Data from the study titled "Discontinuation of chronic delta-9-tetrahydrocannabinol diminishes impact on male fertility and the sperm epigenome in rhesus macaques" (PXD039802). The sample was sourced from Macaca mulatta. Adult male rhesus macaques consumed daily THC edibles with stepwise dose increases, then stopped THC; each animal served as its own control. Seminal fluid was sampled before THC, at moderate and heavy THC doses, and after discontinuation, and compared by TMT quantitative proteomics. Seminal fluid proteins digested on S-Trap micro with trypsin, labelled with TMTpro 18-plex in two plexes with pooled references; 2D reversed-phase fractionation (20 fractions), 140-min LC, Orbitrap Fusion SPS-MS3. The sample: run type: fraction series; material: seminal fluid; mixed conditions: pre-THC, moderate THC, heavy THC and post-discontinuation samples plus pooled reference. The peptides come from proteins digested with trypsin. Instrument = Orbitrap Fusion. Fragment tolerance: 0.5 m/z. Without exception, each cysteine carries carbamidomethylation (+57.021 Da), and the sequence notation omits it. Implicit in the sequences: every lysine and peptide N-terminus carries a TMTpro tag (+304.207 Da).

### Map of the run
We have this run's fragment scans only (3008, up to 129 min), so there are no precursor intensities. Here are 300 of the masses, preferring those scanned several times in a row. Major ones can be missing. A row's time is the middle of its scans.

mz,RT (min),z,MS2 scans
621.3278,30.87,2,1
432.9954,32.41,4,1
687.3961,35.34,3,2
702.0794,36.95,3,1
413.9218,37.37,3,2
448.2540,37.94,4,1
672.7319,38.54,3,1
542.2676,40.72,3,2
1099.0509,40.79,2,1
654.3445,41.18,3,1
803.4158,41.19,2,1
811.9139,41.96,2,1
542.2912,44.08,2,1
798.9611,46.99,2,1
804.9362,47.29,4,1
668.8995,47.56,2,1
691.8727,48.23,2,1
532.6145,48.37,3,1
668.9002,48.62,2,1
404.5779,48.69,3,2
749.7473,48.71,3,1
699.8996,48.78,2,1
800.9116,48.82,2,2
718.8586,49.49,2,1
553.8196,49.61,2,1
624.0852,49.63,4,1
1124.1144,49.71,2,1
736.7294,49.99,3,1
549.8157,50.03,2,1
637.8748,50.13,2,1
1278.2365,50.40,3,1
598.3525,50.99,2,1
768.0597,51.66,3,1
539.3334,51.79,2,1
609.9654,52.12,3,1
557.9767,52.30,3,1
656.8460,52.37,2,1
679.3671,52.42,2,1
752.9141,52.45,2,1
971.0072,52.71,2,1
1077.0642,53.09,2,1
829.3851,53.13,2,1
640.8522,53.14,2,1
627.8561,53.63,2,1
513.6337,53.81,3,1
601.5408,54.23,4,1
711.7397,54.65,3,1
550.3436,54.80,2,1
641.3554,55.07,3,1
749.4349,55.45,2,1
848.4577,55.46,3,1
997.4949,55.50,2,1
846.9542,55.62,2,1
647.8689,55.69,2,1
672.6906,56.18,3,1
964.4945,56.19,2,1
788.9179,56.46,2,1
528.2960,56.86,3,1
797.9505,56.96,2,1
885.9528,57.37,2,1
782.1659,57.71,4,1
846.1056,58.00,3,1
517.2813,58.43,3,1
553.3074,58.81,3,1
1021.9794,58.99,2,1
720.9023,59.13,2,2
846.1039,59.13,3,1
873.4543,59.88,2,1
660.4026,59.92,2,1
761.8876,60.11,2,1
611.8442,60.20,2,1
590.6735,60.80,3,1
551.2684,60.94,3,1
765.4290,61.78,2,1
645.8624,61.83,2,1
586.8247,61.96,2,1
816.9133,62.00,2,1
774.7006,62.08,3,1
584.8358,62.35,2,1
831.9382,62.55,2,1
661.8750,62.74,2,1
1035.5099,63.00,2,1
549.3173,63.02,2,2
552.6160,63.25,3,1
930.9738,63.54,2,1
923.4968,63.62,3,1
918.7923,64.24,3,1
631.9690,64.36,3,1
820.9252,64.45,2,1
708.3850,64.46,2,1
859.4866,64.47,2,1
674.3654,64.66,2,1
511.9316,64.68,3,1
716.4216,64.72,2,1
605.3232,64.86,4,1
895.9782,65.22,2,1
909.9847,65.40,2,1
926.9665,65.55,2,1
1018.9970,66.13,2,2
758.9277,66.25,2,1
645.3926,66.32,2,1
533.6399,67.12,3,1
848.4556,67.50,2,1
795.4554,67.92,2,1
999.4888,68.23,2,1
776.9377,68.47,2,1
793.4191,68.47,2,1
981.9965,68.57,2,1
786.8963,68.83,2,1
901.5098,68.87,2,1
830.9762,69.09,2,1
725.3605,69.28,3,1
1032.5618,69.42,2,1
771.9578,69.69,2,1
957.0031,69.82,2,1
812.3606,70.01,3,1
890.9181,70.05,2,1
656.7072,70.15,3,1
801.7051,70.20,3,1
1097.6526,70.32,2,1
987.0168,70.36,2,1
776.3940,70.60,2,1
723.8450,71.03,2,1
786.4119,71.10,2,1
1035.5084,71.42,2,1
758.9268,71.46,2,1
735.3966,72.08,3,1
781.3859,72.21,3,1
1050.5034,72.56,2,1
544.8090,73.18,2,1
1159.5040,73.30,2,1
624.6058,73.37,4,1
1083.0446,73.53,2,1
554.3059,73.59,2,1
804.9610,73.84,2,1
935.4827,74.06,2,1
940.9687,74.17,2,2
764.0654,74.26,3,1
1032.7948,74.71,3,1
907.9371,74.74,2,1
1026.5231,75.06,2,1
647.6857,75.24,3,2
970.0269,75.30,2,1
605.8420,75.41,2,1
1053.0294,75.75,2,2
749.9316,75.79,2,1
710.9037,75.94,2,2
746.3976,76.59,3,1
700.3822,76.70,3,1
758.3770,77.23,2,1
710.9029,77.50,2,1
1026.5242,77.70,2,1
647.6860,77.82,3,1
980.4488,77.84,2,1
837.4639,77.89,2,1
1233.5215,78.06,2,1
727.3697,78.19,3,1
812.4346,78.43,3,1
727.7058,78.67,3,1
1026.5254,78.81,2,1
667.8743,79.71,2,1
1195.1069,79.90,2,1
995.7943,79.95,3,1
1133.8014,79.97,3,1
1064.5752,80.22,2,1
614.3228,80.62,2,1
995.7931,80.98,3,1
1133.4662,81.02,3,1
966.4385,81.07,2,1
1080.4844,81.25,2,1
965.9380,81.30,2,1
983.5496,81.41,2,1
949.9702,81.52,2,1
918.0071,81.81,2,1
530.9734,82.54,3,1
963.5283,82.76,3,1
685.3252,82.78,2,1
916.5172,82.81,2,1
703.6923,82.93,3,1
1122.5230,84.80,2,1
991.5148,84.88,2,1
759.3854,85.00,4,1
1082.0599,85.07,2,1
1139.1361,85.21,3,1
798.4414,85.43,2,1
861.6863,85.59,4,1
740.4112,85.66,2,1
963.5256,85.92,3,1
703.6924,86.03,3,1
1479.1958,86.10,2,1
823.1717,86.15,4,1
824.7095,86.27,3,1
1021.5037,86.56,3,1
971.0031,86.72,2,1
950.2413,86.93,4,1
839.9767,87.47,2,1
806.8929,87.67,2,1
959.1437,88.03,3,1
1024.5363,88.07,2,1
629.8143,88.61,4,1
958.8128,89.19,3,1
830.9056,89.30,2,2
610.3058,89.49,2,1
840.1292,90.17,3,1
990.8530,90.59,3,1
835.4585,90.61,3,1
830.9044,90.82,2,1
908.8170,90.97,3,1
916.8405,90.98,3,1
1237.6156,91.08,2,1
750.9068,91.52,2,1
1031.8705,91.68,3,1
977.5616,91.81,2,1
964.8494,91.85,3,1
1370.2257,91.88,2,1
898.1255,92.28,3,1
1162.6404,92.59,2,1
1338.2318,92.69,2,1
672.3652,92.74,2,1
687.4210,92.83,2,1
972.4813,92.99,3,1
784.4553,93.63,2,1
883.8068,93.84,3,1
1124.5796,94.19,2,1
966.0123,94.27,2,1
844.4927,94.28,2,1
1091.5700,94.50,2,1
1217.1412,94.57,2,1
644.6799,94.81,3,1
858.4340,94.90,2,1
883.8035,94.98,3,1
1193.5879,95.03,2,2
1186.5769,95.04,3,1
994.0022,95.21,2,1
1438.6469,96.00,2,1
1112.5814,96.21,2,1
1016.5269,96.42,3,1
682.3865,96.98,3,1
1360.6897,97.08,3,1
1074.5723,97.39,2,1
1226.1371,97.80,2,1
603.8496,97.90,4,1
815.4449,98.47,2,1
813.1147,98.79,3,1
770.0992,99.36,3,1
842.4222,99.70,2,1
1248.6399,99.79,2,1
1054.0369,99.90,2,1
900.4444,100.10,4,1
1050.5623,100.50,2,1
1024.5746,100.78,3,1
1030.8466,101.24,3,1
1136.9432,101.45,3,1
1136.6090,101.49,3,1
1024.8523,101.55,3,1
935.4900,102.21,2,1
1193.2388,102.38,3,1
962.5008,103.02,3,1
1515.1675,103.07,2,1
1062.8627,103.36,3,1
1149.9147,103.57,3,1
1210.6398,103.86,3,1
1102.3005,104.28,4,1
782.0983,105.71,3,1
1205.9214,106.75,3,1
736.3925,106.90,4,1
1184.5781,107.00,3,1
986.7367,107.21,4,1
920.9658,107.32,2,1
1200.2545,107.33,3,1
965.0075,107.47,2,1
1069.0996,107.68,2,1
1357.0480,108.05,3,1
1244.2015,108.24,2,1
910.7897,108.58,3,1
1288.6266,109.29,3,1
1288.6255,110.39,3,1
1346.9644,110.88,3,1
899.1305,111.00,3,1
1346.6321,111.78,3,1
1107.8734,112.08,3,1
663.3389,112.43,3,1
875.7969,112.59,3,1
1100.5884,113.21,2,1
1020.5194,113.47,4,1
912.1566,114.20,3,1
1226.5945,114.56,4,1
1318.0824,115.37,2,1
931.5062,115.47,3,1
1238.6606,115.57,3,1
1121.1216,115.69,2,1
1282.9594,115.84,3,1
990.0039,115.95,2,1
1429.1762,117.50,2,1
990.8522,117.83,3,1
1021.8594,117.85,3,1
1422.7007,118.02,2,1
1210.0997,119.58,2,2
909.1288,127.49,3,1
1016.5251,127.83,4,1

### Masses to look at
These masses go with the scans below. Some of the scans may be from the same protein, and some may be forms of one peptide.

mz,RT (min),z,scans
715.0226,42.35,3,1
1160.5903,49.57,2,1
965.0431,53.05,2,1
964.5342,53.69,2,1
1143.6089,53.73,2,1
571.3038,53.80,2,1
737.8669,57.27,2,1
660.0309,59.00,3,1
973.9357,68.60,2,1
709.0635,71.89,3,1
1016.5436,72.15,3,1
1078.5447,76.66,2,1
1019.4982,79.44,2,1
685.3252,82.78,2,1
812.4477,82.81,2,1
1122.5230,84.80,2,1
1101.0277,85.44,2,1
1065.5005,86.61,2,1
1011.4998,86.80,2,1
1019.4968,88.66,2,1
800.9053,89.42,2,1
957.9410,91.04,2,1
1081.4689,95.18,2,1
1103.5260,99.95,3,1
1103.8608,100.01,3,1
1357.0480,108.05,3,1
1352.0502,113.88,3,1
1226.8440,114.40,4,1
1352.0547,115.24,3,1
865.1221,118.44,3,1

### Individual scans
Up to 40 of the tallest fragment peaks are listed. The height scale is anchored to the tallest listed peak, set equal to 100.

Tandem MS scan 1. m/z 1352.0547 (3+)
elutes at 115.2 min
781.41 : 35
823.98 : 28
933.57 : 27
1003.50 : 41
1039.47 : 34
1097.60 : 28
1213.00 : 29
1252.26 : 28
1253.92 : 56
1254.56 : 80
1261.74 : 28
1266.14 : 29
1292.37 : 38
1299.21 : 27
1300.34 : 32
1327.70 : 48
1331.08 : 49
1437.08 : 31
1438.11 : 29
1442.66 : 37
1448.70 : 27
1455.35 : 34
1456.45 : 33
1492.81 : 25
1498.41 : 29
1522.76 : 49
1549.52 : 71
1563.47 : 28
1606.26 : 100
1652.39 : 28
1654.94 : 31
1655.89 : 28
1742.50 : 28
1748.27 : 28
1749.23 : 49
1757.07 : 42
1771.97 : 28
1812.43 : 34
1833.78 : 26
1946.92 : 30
Candidate peptides:
1. KDPEGLFLQDNIVAEFSVDETGQMSATAK selected as M+1	0.90
Protein: Retinol-binding protein 4 (RBP4, F7GF01)
Annotated peaks: 781.41 (y5) | 933.57 (b11 2+) | 1039.47 (b13 2+) | 1097.60 (y8) | 1213.00 (b16 2+) | 1327.70 (y10) | 1442.66 (y11) | 1498.41 (b22-H2O 2+)

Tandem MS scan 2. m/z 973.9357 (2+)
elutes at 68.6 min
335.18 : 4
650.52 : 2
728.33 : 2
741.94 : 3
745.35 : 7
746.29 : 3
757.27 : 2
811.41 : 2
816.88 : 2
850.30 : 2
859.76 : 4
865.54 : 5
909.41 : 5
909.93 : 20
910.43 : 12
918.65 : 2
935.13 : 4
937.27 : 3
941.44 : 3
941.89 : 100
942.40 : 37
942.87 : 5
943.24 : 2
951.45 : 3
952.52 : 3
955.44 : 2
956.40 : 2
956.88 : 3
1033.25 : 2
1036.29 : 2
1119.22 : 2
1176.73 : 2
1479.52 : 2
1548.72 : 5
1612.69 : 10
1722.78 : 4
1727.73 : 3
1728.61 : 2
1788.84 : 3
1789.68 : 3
Candidate peptides:
1. YFLTM(+15.99)EM(+15.99)GSTDCR	0.90
Protein: Cystatin E/M (CST6, A0A5F8AIP9)
Annotated peaks: 335.18 (y2) | 728.33 (b3) | 811.41 (b4-H2O) | 1612.69 (b11)

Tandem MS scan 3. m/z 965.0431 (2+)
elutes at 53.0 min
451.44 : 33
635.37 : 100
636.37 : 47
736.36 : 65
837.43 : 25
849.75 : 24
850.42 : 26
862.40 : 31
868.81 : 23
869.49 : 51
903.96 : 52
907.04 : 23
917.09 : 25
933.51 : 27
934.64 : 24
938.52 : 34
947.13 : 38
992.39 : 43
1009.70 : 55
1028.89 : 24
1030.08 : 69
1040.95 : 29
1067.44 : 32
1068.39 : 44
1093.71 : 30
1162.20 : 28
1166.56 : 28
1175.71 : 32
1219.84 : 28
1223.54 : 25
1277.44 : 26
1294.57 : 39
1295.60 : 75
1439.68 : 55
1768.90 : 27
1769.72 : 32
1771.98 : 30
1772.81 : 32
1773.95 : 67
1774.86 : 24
Candidate peptides:
1. SVNTGVETTTPSK	0.99
Protein: Ig-like domain-containing protein (F7GMK4)
Annotated peaks: 451.44 (y1) | 635.37 (y3) | 636.37 (y3 isotope) | 736.36 (y4) | 837.43 (y5) | 862.40 (b6) | 938.52 (y6) | 1067.44 (y7) | 1166.56 (y8) | 1223.54 (y9) | 1277.44 (b10-NH3) | 1294.57 (b10)

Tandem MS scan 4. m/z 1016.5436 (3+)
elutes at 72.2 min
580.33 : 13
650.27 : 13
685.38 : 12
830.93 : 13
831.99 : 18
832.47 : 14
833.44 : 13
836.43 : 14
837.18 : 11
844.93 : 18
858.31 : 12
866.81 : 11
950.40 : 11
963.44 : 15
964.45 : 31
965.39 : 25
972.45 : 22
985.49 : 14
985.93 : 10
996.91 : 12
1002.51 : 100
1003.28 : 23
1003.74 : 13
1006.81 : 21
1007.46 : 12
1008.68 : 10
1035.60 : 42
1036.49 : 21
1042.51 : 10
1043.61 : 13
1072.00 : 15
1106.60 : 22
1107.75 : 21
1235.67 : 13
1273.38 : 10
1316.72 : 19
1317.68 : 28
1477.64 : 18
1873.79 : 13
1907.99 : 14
Candidate peptides:
1. TR(+0.98)VAGDHVDLTTCPLAAGAQQEK	0.40
Protein: Cystatin E/M (CST6, A0A5F8AIP9), if the peptide is right
Annotated peaks: 580.33 (y2) | 685.38 (b10 2+) | 830.93 (y13-H2O 2+) | 836.43 (y4) | 866.81 (b13 2+ or b22 3+) | 964.45 (y6) | 1006.81 (b16 2+) | 1035.60 (y7) | 1036.49 (y7 isotope) | 1042.51 (b7 or b17 2+) | 1072.00 (y17 2+) | 1106.60 (y8) | 1316.72 (y10)

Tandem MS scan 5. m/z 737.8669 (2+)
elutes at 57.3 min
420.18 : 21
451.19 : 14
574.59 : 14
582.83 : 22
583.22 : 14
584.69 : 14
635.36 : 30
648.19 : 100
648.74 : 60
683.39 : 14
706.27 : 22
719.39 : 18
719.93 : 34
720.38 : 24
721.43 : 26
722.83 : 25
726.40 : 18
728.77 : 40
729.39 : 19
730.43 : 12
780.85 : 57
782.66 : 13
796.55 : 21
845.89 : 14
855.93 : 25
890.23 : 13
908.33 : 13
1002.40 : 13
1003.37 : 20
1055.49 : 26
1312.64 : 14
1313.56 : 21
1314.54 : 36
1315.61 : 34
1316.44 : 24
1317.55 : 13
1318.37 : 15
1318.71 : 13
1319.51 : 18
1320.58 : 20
Candidate peptides:
1. DFSAYNPSNR	0.45
Protein: Amine oxidase (MAOA, F7D3I3), if the peptide is right
Annotated peaks: 420.18 (b1) | 728.77 (precursor-H2O 2+) | 908.33 (y8) | 1002.40 (b6) | 1055.49 (y9)

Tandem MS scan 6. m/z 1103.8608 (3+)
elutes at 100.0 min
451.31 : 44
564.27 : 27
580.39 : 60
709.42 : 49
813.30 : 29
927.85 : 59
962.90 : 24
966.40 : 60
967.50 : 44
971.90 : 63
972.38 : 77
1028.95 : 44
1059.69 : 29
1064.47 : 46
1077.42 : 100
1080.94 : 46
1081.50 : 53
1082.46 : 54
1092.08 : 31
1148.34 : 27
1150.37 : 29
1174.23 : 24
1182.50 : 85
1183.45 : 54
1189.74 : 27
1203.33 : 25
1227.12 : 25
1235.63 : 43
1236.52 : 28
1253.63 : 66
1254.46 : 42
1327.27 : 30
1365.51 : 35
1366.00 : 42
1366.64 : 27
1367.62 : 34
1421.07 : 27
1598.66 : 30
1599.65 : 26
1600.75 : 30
Candidate peptides:
1. CVWDTGSSQ(+0.98)CISWALATDEQEEK	0.40
2. CVWDTGSSQCISWALATDEQEEK selected as M+1	0.40
Protein: Attractin (ATRN, F6X837), if the peptide is right
Annotated peaks, assuming the first: 451.31 (y1) | 564.27 (b2) | 580.39 (y2) | 709.42 (y3) | 927.85 (b13-H2O 2+) | 966.40 (b5 or y5) | 972.38 (b14 2+) | 1028.95 (b15 2+) | 1064.47 (b16 2+) | 1081.50 (y6) | 1182.50 (y7) | 1183.45 (y7 isotope) | 1235.63 (y8-H2O) | 1253.63 (y8) | 1254.46 (y8 isotope) | 1366.00 (b21 2+) | 1366.64 (y9) | 1421.07 (b22-H2O 2+)

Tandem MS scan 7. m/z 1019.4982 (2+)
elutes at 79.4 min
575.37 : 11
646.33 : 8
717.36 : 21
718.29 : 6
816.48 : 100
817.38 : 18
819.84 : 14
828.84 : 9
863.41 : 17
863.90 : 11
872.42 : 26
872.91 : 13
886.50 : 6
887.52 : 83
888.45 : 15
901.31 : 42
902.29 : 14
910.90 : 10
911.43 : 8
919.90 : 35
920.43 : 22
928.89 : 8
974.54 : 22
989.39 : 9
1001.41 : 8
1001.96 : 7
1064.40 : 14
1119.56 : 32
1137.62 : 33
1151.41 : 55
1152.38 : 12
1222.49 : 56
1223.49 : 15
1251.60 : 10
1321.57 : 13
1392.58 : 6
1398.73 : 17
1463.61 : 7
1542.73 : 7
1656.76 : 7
Candidate peptides:
1. AAQAAVASYNM(+15.99)GSNSLY	0.99
Protein: Cystatin E/M (CST6, A0A5F8AIP9)
Annotated peaks: 575.37 (b3) | 646.33 (b4) | 717.36 (b5) | 718.29 (b5 isotope) | 816.48 (b6) | 817.38 (b6 isotope) | 887.52 (b7) | 888.45 (b7 isotope) | 901.31 (y8) | 902.29 (y8 isotope) | 974.54 (b8) | 1064.40 (y9) | 1119.56 (b9-H2O) | 1137.62 (b9) | 1151.41 (y10) | 1152.38 (y10 isotope) | 1222.49 (y11) | 1223.49 (y11 isotope) | 1251.60 (b10) | 1321.57 (y12) | 1392.58 (y13) | 1398.73 (b11) | 1463.61 (y14) | 1542.73 (b13) | 1656.76 (b14)

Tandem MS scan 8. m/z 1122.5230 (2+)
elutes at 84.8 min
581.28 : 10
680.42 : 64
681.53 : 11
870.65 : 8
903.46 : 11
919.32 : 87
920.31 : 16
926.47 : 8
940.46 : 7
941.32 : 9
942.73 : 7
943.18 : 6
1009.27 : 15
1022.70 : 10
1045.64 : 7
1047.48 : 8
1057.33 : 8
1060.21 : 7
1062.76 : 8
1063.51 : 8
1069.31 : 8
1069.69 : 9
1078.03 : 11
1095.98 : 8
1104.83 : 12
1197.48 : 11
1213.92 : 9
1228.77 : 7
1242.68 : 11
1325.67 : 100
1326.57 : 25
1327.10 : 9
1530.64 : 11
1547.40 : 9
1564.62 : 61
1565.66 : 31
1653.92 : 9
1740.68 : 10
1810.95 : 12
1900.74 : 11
Candidate peptides:
1. LYVPYEQGAPCASCPNN	0.99
Protein: Cysteine rich secretory protein 3 (CRISP3, F7FY55)
Annotated peaks: 581.28 (b2) | 680.42 (b3) | 681.53 (b3 isotope) | 919.32 (y8) | 920.31 (y8 isotope) | 940.46 (b5) | 1047.48 (y10) | 1069.69 (b6) | 1197.48 (b7) | 1325.67 (b9) | 1326.57 (b9 isotope) | 1564.62 (y14) | 1565.66 (y14 isotope) | 1653.92 (b12) | 1740.68 (b13) | 1900.74 (b14)

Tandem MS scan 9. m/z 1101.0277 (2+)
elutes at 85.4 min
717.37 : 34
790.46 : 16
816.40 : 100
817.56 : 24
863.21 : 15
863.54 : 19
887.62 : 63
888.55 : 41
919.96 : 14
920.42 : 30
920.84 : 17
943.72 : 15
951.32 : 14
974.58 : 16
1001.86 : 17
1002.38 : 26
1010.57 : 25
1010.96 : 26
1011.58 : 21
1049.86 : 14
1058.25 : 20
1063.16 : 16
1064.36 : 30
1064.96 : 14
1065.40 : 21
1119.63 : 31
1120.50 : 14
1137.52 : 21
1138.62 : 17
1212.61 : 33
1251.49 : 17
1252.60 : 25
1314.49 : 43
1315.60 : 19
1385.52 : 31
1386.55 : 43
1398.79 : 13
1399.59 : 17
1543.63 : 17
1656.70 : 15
Compared with scan 7, the neutral mass is about 163.06 Da heavier. Recurring here: scan 7's b5, b6, b7, b8, b9, b10 and b14. Shifted by that mass: that scan's y8 to 1064.36 (y9 here), y10 to 1314.49 (y11 here), y11 to 1385.52 (y12 here).
Candidate peptides:
1. AAQAAVASYNM(+15.99)GSNSLYY	0.90
Protein: Cystatin E/M (CST6, A0A5F8AIP9)
Annotated peaks: 717.37 (b5) | 816.40 (b6) | 817.56 (b6 isotope) | 887.62 (b7) | 888.55 (b7 isotope) | 974.58 (b8) | 1064.36 (y9) | 1119.63 (b9-H2O) | 1137.52 (b9) | 1138.62 (b9 isotope) | 1251.49 (b10) | 1314.49 (y11) | 1315.60 (y11 isotope) | 1385.52 (y12) | 1656.70 (b14)

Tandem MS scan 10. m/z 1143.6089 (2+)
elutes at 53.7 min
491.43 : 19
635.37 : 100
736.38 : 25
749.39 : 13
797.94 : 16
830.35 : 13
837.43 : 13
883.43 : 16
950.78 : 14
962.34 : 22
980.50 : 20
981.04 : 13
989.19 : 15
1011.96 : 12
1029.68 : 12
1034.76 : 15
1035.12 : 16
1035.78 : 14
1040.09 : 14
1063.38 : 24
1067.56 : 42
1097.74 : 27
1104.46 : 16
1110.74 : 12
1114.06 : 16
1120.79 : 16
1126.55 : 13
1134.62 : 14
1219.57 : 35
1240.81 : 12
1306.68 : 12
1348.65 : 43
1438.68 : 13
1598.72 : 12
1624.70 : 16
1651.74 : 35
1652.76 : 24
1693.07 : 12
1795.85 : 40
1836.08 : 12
Against scan 3, this peptide measures about 357.13 Da heavier. The peaks in common include that scan's y3, y4, y5 and y7. Moved by the same mass: scan 3's b6 to 1219.57 (b10 here), b10 to 1651.74 (b14 here).
Candidate peptides:
1. ADGNSVNTGVETTTPSK	0.99
Protein: Ig-like domain-containing protein (F7GMK4)
Annotated peaks: 635.37 (y3) | 736.38 (y4) | 749.39 (b5) | 830.35 (b6-H2O) | 837.43 (y5) | 962.34 (b7) | 1063.38 (b8) | 1067.56 (y7) | 1134.62 (precursor-H2O 2+) | 1219.57 (b10) | 1306.68 (y10-H2O) | 1348.65 (b11) | 1438.68 (y11) | 1624.70 (y13) | 1651.74 (b14) | 1652.76 (b14 isotope) | 1795.85 (y15)

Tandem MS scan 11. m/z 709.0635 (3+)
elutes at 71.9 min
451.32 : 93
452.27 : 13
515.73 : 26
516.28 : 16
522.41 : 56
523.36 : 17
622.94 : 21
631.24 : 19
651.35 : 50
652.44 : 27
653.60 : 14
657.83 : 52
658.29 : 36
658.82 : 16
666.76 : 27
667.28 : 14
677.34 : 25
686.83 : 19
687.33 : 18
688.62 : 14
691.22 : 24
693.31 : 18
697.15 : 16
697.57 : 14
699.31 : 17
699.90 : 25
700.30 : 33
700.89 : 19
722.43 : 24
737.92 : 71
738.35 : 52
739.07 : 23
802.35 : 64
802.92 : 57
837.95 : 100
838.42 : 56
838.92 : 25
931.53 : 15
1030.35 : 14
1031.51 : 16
Candidate peptides:
1. EAAAAAAAVSGSAAAEAK	0.90
Protein: Attractin (ATRN, F6X837)
Annotated peaks: 451.32 (y1) | 452.27 (y1 isotope) | 515.73 (b9 2+) | 522.41 (y2) | 523.36 (y2 isotope) | 631.24 (b12 2+) | 651.35 (y3) | 652.44 (y3 isotope) | 657.83 (b13-H2O 2+) | 666.76 (b13 2+) | 700.30 (b5-H2O) | 722.43 (y4) | 737.92 (b15 2+) | 802.35 (b16 2+) | 837.95 (b17 2+) | 931.53 (b8)

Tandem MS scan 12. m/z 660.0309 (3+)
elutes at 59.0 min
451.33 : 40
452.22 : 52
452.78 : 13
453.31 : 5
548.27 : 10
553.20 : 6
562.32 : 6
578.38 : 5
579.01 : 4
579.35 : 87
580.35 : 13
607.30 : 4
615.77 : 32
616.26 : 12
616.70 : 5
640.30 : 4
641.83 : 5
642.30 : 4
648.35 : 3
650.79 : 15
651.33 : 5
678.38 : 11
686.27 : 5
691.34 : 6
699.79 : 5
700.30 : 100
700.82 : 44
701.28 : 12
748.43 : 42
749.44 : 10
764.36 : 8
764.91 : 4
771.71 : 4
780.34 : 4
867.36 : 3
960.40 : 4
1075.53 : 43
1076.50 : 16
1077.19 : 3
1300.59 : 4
Candidate peptides:
1. QDLSPDDPQVQK	0.99
Protein: Cystatin E/M (CST6, A0A5F8AIP9)
Annotated peaks: 451.33 (y1) | 452.22 (y5 2+) | 548.27 (b2) | 562.32 (y2-NH3) | 579.35 (y2) | 580.35 (y2 isotope) | 615.77 (y8 2+) | 641.83 (b9-H2O 2+) | 678.38 (y3) | 691.34 (b10-H2O 2+) | 700.30 (b10 2+) | 748.43 (b4) | 749.44 (b4 isotope) | 960.40 (b6) | 1075.53 (b7) | 1076.50 (b7 isotope) | 1300.59 (b9)

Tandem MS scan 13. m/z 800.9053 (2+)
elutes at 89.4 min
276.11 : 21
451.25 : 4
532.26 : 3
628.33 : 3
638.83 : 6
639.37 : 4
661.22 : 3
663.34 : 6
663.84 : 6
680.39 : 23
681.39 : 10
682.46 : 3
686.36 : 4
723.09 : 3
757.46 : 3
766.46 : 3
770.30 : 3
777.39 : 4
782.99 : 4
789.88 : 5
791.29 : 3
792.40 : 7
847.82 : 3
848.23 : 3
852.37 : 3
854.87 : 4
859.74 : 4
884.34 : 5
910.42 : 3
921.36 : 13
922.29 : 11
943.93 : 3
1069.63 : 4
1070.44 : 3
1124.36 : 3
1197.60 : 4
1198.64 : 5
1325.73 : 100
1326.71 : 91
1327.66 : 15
Against scan 8, this peptide measures about 643.24 Da lighter. The peaks in common include that scan's b3, b6, b7 and b9. Shifted by that mass: that scan's y8 to 276.11 (y2 here), y14 to 921.36 (y8 here).
Candidate peptides:
1. LYVPYEQGAPC	0.99
Protein: Cysteine rich secretory protein 3 (CRISP3, F7FY55)
Annotated peaks: 276.11 (y2) | 532.26 (y5) | 661.22 (y6) | 680.39 (b3) | 681.39 (b3 isotope) | 777.39 (b4) | 921.36 (y8) | 1069.63 (b6) | 1070.44 (b6 isotope) | 1197.60 (b7) | 1325.73 (b9) | 1326.71 (b9 isotope)

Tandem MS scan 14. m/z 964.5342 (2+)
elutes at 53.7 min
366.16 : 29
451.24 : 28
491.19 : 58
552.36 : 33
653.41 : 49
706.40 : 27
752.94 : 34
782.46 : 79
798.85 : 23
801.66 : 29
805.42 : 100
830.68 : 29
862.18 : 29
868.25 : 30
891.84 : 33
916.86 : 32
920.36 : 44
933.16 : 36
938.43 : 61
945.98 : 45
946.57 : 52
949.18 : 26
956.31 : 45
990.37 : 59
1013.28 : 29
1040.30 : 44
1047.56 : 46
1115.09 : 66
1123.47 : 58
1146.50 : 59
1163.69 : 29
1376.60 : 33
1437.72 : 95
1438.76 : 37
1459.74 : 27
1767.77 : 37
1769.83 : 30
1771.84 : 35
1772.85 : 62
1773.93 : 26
Candidate peptides:
1. ADGSAVNAGVETTK	0.99
Protein: a variant or close relative of Ig-like domain-containing protein (F7GMK4)
Annotated peaks: 451.24 (y1) | 491.19 (b2) | 552.36 (y2) | 653.41 (y3) | 706.40 (b5) | 782.46 (y4) | 805.42 (b6) | 938.43 (y6) | 956.31 (precursor-NH3 2+) | 990.37 (b8) | 1047.56 (b9) | 1123.47 (y8) | 1146.50 (b10) | 1376.60 (b12) | 1437.72 (y12) | 1438.76 (y12 isotope) | 1459.74 (b13-H2O)

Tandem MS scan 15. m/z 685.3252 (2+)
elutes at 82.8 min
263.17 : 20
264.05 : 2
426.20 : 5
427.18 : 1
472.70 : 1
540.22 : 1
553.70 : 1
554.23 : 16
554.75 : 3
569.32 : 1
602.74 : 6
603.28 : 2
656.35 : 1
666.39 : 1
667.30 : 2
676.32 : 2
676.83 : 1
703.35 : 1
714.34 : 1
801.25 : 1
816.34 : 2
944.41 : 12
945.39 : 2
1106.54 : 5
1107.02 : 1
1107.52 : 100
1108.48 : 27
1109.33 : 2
Candidate peptides:
1. TYSCQYPF	0.99
Protein: Cysteine rich secretory protein 3 (CRISP3, F7FY55)
Annotated peaks: 263.17 (y2) | 426.20 (y3) | 427.18 (y3 isotope) | 554.23 (y4) | 569.32 (b2) | 656.35 (b3) | 816.34 (b4) | 944.41 (b5) | 945.39 (b5 isotope) | 1107.52 (b6) | 1108.48 (b6 isotope)

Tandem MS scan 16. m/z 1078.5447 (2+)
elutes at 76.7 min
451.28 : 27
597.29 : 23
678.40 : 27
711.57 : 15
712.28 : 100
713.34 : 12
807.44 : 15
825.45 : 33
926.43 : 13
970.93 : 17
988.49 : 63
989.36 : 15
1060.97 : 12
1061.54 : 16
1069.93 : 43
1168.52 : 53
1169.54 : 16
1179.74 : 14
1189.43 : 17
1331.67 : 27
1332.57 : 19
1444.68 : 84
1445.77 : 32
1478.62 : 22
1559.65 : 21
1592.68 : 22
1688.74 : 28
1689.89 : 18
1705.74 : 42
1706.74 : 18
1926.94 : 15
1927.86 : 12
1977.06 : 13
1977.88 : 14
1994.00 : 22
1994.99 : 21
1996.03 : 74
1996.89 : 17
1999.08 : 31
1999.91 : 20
Candidate peptides:
1. YEDLYSNCENLK	0.99
Protein: Cysteine rich secretory protein 3 (CRISP3, F7FY55)
Annotated peaks: 451.28 (y1) | 597.29 (b2) | 678.40 (y3) | 712.28 (b3) | 713.34 (b3 isotope) | 807.44 (y4) | 825.45 (b4) | 988.49 (b5) | 989.36 (b5 isotope) | 1069.93 (precursor-H2O 2+) | 1168.52 (y7) | 1169.54 (y7 isotope) | 1189.43 (b7) | 1331.67 (y8) | 1444.68 (y9) | 1445.77 (y9 isotope) | 1478.62 (b9) | 1559.65 (y10) | 1592.68 (b10) | 1688.74 (y11) | 1689.89 (y11 isotope) | 1705.74 (b11) | 1706.74 (b11 isotope)

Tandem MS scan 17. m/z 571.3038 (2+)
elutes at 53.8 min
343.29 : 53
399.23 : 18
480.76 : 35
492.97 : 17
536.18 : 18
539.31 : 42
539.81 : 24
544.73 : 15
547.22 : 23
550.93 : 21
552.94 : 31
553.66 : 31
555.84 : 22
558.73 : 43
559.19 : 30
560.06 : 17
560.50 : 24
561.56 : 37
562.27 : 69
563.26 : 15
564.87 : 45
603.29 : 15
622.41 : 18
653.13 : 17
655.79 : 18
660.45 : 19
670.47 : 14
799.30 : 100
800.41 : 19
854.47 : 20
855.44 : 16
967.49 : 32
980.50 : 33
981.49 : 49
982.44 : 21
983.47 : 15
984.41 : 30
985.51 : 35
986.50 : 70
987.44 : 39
Candidate peptides:
1. MFSEPAR	0.85
Protein: Plasminogen (PLG, P12545)
Annotated peaks: 343.29 (y3) | 559.19 (y5) | 562.27 (precursor-H2O 2+) | 670.47 (b3) | 799.30 (b4) | 800.41 (b4 isotope) | 967.49 (b6)

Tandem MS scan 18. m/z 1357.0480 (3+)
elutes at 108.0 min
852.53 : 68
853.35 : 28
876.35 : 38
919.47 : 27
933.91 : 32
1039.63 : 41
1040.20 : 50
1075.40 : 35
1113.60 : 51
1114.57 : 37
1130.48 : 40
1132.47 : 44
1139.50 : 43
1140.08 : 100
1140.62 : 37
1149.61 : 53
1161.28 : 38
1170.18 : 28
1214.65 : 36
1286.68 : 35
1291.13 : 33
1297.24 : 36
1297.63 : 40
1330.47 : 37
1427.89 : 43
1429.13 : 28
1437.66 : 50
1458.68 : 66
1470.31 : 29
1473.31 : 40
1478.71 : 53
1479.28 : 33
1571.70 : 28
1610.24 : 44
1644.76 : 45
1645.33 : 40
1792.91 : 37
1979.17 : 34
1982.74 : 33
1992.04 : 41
Candidate peptides:
1. KDPEGLFLQDNIVAEFSVDETGQM(+15.99)SATAK	0.90
Protein: Retinol-binding protein 4 (RBP4, F7GF01)
Annotated peaks: 852.53 (b2) | 853.35 (b2 isotope) | 1039.63 (b13 2+) | 1075.40 (b14 2+) | 1113.60 (y8) | 1114.57 (y8 isotope) | 1140.08 (b15 2+) | 1214.65 (y9) | 1458.68 (y11) | 1478.71 (b21 2+) | 1571.70 (b23 2+) | 1644.76 (y13) | 1979.17 (b12) | 1992.04 (y16)

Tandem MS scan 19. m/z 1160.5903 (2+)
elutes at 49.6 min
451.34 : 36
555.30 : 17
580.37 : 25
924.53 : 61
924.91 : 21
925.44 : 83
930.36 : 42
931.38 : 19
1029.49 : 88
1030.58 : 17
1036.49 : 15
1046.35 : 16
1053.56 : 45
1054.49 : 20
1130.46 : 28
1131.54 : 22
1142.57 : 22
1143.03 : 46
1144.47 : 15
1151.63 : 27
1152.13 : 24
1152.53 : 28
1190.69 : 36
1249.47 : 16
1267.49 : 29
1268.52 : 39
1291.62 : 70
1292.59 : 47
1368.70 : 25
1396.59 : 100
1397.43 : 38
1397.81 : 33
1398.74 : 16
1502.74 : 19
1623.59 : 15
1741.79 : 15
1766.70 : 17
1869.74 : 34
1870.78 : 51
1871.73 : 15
Candidate peptides:
1. SYSCQVTHEGSTVEK	0.99
Protein: Ig-like domain-containing protein (F7GMK4)
Annotated peaks: 451.34 (y1) | 555.30 (b2) | 580.37 (y2) | 924.53 (y6) | 930.36 (b5) | 931.38 (b5 isotope) | 1029.49 (b6) | 1030.58 (b6 isotope) | 1036.49 (y7-NH3) | 1053.56 (y7) | 1054.49 (y7 isotope) | 1130.46 (b7) | 1131.54 (b7 isotope) | 1151.63 (precursor-H2O 2+) | 1152.53 (precursor-NH3 2+) | 1190.69 (y8) | 1249.47 (b8-H2O) | 1267.49 (b8) | 1291.62 (y9) | 1292.59 (y9 isotope) | 1368.70 (a9) | 1396.59 (b9) | 1397.43 (b9 isotope) | 1623.59 (b12-H2O) | 1869.74 (b14)

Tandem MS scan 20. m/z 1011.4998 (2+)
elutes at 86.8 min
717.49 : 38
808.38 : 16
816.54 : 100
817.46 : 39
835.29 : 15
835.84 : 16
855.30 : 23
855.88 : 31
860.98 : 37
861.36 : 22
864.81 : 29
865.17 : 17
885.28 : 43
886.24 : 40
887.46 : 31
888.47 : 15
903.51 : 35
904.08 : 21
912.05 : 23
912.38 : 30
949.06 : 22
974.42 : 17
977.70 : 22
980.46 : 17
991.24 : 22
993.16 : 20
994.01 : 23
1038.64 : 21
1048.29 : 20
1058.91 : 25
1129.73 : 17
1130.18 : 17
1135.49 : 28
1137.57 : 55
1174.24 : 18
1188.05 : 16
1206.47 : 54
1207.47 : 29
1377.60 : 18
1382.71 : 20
Against scan 7, this peptide measures about 16.00 Da lighter. The peaks in common include scan 7's b5, b6, b8 and b9. Moved by the same mass: scan 7's b11 to 1382.71, y8 to 885.28, y9 to 1048.29, y10 to 1135.49, y11 to 1206.47.
Candidate peptides:
1. AAQAAVASYNMGSNSLY	0.90
Protein: Cystatin E/M (CST6, A0A5F8AIP9)
Annotated peaks: 717.49 (b5) | 816.54 (b6) | 817.46 (b6 isotope) | 885.28 (y8) | 974.42 (b8) | 1048.29 (y9) | 1135.49 (y10) | 1137.57 (b9) | 1206.47 (y11) | 1207.47 (y11 isotope) | 1382.71 (b11)

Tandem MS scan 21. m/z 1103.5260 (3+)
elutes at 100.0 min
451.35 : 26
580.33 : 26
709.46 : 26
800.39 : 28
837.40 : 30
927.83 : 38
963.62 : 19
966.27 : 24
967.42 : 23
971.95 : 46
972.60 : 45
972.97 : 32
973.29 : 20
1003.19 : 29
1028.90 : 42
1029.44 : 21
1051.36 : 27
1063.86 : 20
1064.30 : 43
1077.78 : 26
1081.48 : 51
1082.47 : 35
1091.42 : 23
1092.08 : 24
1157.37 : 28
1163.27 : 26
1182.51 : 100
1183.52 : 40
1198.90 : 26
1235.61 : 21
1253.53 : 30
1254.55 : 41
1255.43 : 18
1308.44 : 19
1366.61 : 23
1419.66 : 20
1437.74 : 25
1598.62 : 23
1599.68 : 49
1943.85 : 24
Candidate peptides:
1. CVWDTGSSQCISWALATDEQEEK	0.99
Protein: Attractin (ATRN, F6X837)
Annotated peaks: 451.35 (y1) | 580.33 (y2) | 709.46 (y3) | 837.40 (y4) | 971.95 (b14 2+) | 1028.90 (b15 2+) | 1064.30 (b16 2+) | 1081.48 (y6) | 1082.47 (y6 isotope) | 1163.27 (y18-H2O 2+ or b18-H2O 2+) | 1182.51 (y7) | 1183.52 (y7 isotope) | 1235.61 (y8-H2O) | 1253.53 (y8) | 1366.61 (y9) | 1419.66 (y10-H2O) | 1437.74 (y10) | 1598.62 (b11)

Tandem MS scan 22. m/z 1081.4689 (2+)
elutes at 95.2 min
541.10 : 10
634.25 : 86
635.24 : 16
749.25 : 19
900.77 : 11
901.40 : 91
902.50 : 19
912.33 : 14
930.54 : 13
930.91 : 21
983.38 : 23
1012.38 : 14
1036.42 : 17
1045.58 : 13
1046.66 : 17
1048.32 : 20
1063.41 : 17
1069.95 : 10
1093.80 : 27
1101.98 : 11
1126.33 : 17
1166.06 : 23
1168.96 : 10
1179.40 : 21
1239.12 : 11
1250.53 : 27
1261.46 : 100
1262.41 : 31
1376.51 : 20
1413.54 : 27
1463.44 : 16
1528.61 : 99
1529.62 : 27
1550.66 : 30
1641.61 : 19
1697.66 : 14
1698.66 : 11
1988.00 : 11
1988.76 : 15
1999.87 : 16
Candidate peptides:
1. CFSSDFMAYDIACDR	0.99
Protein: Attractin (ATRN, F6X837)
Annotated peaks: 634.25 (y5) | 635.24 (y5 isotope) | 749.25 (y6) | 901.40 (b5) | 902.50 (b5 isotope) | 912.33 (y7) | 983.38 (y8) | 1048.32 (b6) | 1179.40 (b7) | 1250.53 (b8) | 1261.46 (y10) | 1262.41 (y10 isotope) | 1376.51 (y11) | 1413.54 (b9) | 1463.44 (y12) | 1528.61 (b10) | 1529.62 (b10 isotope) | 1550.66 (y13) | 1641.61 (b11) | 1697.66 (y14) | 1698.66 (y14 isotope)

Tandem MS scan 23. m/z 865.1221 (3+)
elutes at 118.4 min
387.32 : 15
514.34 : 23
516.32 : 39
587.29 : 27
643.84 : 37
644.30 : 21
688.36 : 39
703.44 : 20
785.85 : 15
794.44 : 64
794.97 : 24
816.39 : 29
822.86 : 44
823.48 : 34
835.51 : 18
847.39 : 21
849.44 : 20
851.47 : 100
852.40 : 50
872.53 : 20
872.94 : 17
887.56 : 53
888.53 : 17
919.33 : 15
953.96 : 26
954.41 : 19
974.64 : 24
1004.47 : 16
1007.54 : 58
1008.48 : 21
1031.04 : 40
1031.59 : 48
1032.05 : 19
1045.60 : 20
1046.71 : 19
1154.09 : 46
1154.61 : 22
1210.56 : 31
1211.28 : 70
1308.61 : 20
Candidate peptides: none found

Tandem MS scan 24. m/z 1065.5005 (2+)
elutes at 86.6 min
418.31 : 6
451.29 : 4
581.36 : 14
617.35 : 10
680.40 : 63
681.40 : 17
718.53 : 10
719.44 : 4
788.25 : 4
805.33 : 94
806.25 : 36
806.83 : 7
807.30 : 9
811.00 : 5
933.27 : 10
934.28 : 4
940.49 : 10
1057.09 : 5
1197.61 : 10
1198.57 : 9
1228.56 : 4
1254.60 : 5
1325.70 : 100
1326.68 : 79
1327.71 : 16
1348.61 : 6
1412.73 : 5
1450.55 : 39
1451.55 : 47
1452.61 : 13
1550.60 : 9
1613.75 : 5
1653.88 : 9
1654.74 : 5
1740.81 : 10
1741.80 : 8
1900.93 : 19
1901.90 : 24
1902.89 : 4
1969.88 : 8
Compared with scan 8, the neutral mass is about 114.04 Da lighter. The peaks in common include that scan's b2, b3, b5, b7, b9, b12, b13 and b14. Shifted by that mass: scan 8's y8 to 805.33 (y7 here), y10 to 933.27 (y9 here), y14 to 1450.55 (y13 here).
Candidate peptides:
1. LYVPYEQGAPCASCPN	0.99
Protein: Cysteine rich secretory protein 3 (CRISP3, F7FY55)
Annotated peaks: 418.31 (b1) | 581.36 (b2) | 680.40 (b3) | 681.40 (b3 isotope) | 788.25 (y7-NH3) | 805.33 (y7) | 806.25 (y7 isotope) | 933.27 (y9) | 934.28 (y9 isotope) | 940.49 (b5) | 1197.61 (b7) | 1198.57 (b7 isotope) | 1254.60 (b8) | 1325.70 (b9) | 1326.68 (b9 isotope) | 1450.55 (y13) | 1653.88 (b12) | 1654.74 (b12 isotope) | 1740.81 (b13) | 1741.80 (b13 isotope) | 1900.93 (b14) | 1901.90 (b14 isotope) | 1969.88 (a15)

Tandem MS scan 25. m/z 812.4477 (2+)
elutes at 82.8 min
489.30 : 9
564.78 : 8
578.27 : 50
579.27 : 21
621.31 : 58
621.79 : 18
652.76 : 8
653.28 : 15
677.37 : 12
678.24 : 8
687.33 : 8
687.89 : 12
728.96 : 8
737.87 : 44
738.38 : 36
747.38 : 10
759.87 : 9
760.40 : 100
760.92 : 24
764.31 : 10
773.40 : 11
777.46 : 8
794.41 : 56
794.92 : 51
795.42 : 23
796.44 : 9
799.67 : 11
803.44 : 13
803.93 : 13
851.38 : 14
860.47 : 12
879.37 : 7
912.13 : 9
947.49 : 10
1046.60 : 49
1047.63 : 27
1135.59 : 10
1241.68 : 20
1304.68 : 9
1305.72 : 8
Candidate peptides:
1. AIGGGLSSVGGGSSTI	0.90
Protein: IF rod domain-containing protein (LOC100424162, F7ALR1)
Annotated peaks: 489.30 (b2) | 578.27 (y7) | 579.27 (y7 isotope) | 677.37 (y8) | 764.31 (y9) | 773.40 (b6) | 803.44 (precursor-H2O 2+) | 851.38 (y10) | 860.47 (b7) | 947.49 (b8) | 1046.60 (b9) | 1047.63 (b9 isotope) | 1135.59 (y14) | 1304.68 (b13) | 1305.72 (b13 isotope)

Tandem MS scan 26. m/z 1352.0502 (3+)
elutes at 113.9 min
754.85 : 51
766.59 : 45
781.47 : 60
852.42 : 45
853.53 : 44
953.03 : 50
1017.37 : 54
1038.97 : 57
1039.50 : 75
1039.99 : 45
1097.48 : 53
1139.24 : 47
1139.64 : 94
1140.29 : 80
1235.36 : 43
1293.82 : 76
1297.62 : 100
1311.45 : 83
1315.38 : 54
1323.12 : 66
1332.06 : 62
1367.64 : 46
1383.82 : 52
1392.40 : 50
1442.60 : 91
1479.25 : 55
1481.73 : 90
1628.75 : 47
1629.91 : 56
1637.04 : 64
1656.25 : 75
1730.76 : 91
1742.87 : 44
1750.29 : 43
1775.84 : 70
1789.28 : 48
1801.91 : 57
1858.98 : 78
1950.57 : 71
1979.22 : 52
Candidate peptides:
1. KDPEGLFLQDNIVAEFSVDETGQMSATAK selected as M+1	0.90
Protein: Retinol-binding protein 4 (RBP4, F7GF01)
Annotated peaks: 754.85 (b8 2+) | 781.47 (y5) | 852.42 (b2) | 953.03 (y15 2+) | 1039.50 (b13 2+) | 1097.48 (y8) | 1139.64 (b15 2+) | 1442.60 (y11) | 1628.75 (y13) | 1629.91 (y13 isotope) | 1637.04 (b24 2+ or b9) | 1775.84 (y14) | 1801.91 (b28 2+) | 1979.22 (b12)

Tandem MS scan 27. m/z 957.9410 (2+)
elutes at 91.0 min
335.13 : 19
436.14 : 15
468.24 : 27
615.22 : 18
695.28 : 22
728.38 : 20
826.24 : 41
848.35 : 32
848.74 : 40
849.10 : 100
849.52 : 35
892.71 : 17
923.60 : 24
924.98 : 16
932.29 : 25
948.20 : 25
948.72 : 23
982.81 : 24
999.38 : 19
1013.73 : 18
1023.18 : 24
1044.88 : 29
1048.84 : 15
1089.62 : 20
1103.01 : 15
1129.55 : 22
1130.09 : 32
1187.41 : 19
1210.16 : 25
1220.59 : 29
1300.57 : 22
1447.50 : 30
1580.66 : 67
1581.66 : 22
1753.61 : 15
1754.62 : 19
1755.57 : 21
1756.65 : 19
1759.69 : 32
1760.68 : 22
Compared with scan 2, this peptide measures about 31.99 Da lighter. Recurring here: that scan's b3 and y2. Moved by the same mass: that scan's b11 to 1580.66.
Candidate peptides:
1. YFLTMEMGSTDCR	0.99
Protein: Cystatin E/M (CST6, A0A5F8AIP9)
Annotated peaks: 335.13 (y2) | 468.24 (b1) | 615.22 (b2) | 695.28 (y6) | 728.38 (b3) | 826.24 (y7) | 948.72 (precursor-H2O 2+) | 1089.62 (b6) | 1187.41 (y10) | 1220.59 (b7) | 1300.57 (y11) | 1447.50 (y12) | 1580.66 (b11) | 1581.66 (b11 isotope)

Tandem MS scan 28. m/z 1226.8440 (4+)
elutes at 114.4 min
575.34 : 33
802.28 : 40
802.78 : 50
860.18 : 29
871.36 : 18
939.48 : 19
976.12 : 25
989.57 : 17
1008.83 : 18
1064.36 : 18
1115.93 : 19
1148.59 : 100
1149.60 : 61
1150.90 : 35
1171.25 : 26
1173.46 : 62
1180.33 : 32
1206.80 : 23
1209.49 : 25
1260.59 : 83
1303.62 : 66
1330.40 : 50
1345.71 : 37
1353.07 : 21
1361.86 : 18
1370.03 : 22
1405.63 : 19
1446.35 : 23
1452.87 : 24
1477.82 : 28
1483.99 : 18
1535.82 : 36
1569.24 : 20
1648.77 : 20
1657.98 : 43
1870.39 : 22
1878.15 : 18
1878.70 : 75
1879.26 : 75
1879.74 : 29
Candidate peptides: not identified

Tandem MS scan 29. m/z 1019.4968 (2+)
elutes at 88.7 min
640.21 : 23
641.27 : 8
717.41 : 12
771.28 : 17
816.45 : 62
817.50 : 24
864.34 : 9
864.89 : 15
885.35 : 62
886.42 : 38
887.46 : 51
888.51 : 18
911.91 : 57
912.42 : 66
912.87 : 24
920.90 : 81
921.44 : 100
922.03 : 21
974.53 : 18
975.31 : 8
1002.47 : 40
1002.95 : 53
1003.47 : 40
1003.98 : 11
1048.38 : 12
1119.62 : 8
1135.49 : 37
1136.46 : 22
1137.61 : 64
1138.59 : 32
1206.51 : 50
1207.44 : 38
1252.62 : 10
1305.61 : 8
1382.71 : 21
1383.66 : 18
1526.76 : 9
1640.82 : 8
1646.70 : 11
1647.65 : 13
Same precursor as scan 7, but 9 min later. Recurring here: that scan's b5, b6, b7, b8 and b9.
Candidate peptides:
1. AAQAAVASYNM(+15.99)GSNSLY	0.75
Protein: Cystatin E/M (CST6, A0A5F8AIP9), if the peptide is right
Annotated peaks: 640.21 (y6) | 641.27 (y6 isotope) | 717.41 (b5) | 816.45 (b6) | 817.50 (b6 isotope) | 887.46 (b7) | 888.51 (b7 isotope) | 974.53 (b8) | 1119.62 (b9-H2O) | 1137.61 (b9) | 1138.59 (b9 isotope)

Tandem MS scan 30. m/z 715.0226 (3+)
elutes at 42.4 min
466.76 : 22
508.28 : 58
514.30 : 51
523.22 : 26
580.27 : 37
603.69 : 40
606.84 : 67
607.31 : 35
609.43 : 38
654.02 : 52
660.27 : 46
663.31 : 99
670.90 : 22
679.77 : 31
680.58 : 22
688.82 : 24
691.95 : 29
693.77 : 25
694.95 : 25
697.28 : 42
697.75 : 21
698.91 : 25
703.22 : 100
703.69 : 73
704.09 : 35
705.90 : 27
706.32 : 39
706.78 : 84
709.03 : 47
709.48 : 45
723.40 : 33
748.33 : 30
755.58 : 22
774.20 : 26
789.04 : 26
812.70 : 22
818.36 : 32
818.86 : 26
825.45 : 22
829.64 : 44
Candidate peptides:
1. CN(+0.98)GHASLCNTNTGK	0.95
Protein: Attractin (ATRN, F6X837)
Annotated peaks: 466.76 (b6 2+) | 508.28 (y2) | 523.22 (b7 2+) | 580.27 (b2) | 603.69 (b8 2+) | 609.43 (y3) | 660.27 (b9 2+) | 709.03 (precursor-H2O 3+) | 723.40 (y4) | 774.20 (b4) | 818.36 (b12 2+)

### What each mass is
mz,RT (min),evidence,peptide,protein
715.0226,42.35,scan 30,CN(+0.98)GHASLCNTNTGK,ATRN
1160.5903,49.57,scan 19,SYSCQVTHEGSTVEK,Ig-like domain-containing protein (F7GMK4)
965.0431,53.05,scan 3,SVNTGVETTTPSK,Ig-like domain-containing protein (F7GMK4)
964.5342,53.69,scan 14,ADGSAVNAGVETTK,a variant or close relative of Ig-like domain-containing protein (F7GMK4)
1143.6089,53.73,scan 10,ADGNSVNTGVETTTPSK,Ig-like domain-containing protein (F7GMK4)
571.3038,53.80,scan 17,MFSEPAR,PLG
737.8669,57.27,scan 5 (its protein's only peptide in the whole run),DFSAYNPSNR (only a guess),"MAOA, if the peptide is right (rests on one peptide)"
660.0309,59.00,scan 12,QDLSPDDPQVQK,CST6
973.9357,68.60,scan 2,YFLTM(+15.99)EM(+15.99)GSTDCR,CST6
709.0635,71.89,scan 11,EAAAAAAAVSGSAAAEAK,ATRN
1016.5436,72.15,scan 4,TR(+0.98)VAGDHVDLTTCPLAAGAQQEK (only a guess),"CST6, if the peptide is right"
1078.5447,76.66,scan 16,YEDLYSNCENLK,CRISP3
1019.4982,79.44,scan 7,AAQAAVASYNM(+15.99)GSNSLY,CST6
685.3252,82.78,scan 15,TYSCQYPF,CRISP3
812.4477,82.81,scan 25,AIGGGLSSVGGGSSTI,IF rod domain-containing protein (F7ALR1)
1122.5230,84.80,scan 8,LYVPYEQGAPCASCPNN,CRISP3
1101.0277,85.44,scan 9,AAQAAVASYNM(+15.99)GSNSLYY,CST6
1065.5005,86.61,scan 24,LYVPYEQGAPCASCPN,CRISP3
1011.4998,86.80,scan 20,AAQAAVASYNMGSNSLY,CST6
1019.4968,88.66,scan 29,AAQAAVASYNM(+15.99)GSNSLY (uncertain),"CST6, if the peptide is right"
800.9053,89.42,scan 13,LYVPYEQGAPC,CRISP3
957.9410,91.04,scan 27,YFLTMEMGSTDCR,CST6
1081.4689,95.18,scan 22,CFSSDFMAYDIACDR,ATRN
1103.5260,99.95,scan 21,CVWDTGSSQCISWALATDEQEEK,ATRN
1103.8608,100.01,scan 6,CVWDTGSSQ(+0.98)CISWALATDEQEEK (only a guess),"ATRN, if the peptide is right"
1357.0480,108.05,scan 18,KDPEGLFLQDNIVAEFSVDETGQM(+15.99)SATAK,RBP4
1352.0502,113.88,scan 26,KDPEGLFLQDNIVAEFSVDETGQMSATAK selected as M+1,RBP4
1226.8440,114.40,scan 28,unassigned,-
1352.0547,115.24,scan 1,KDPEGLFLQDNIVAEFSVDETGQMSATAK selected as M+1,RBP4
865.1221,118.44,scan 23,unassigned,-

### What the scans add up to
- Scans 2, 7, 9, 12, 20 and 27: 4 peptides of Cystatin E/M (CST6, A0A5F8AIP9). These scans cover residues 47-76 and 95-107 of its 157 residues. Scans 4 and 29 may belong here too.
- Scans 3, 10, 14 and 19: 4 peptides of Ig-like domain-containing protein (F7GMK4) or of its close relatives.
- Scans 8, 13, 15, 16 and 24: 5 peptides of Cysteine rich secretory protein 3 (CRISP3, F7FY55). These scans cover residues 231-247, 259-270 and 272-279 of its 295 residues.
- Scans 11, 21, 22 and 30: 4 peptides of Attractin (ATRN, F6X837). These scans cover residues 83-100, 586-600, 667-689 and 1112-1125 of its 1430 residues. Scan 6 may belong here too.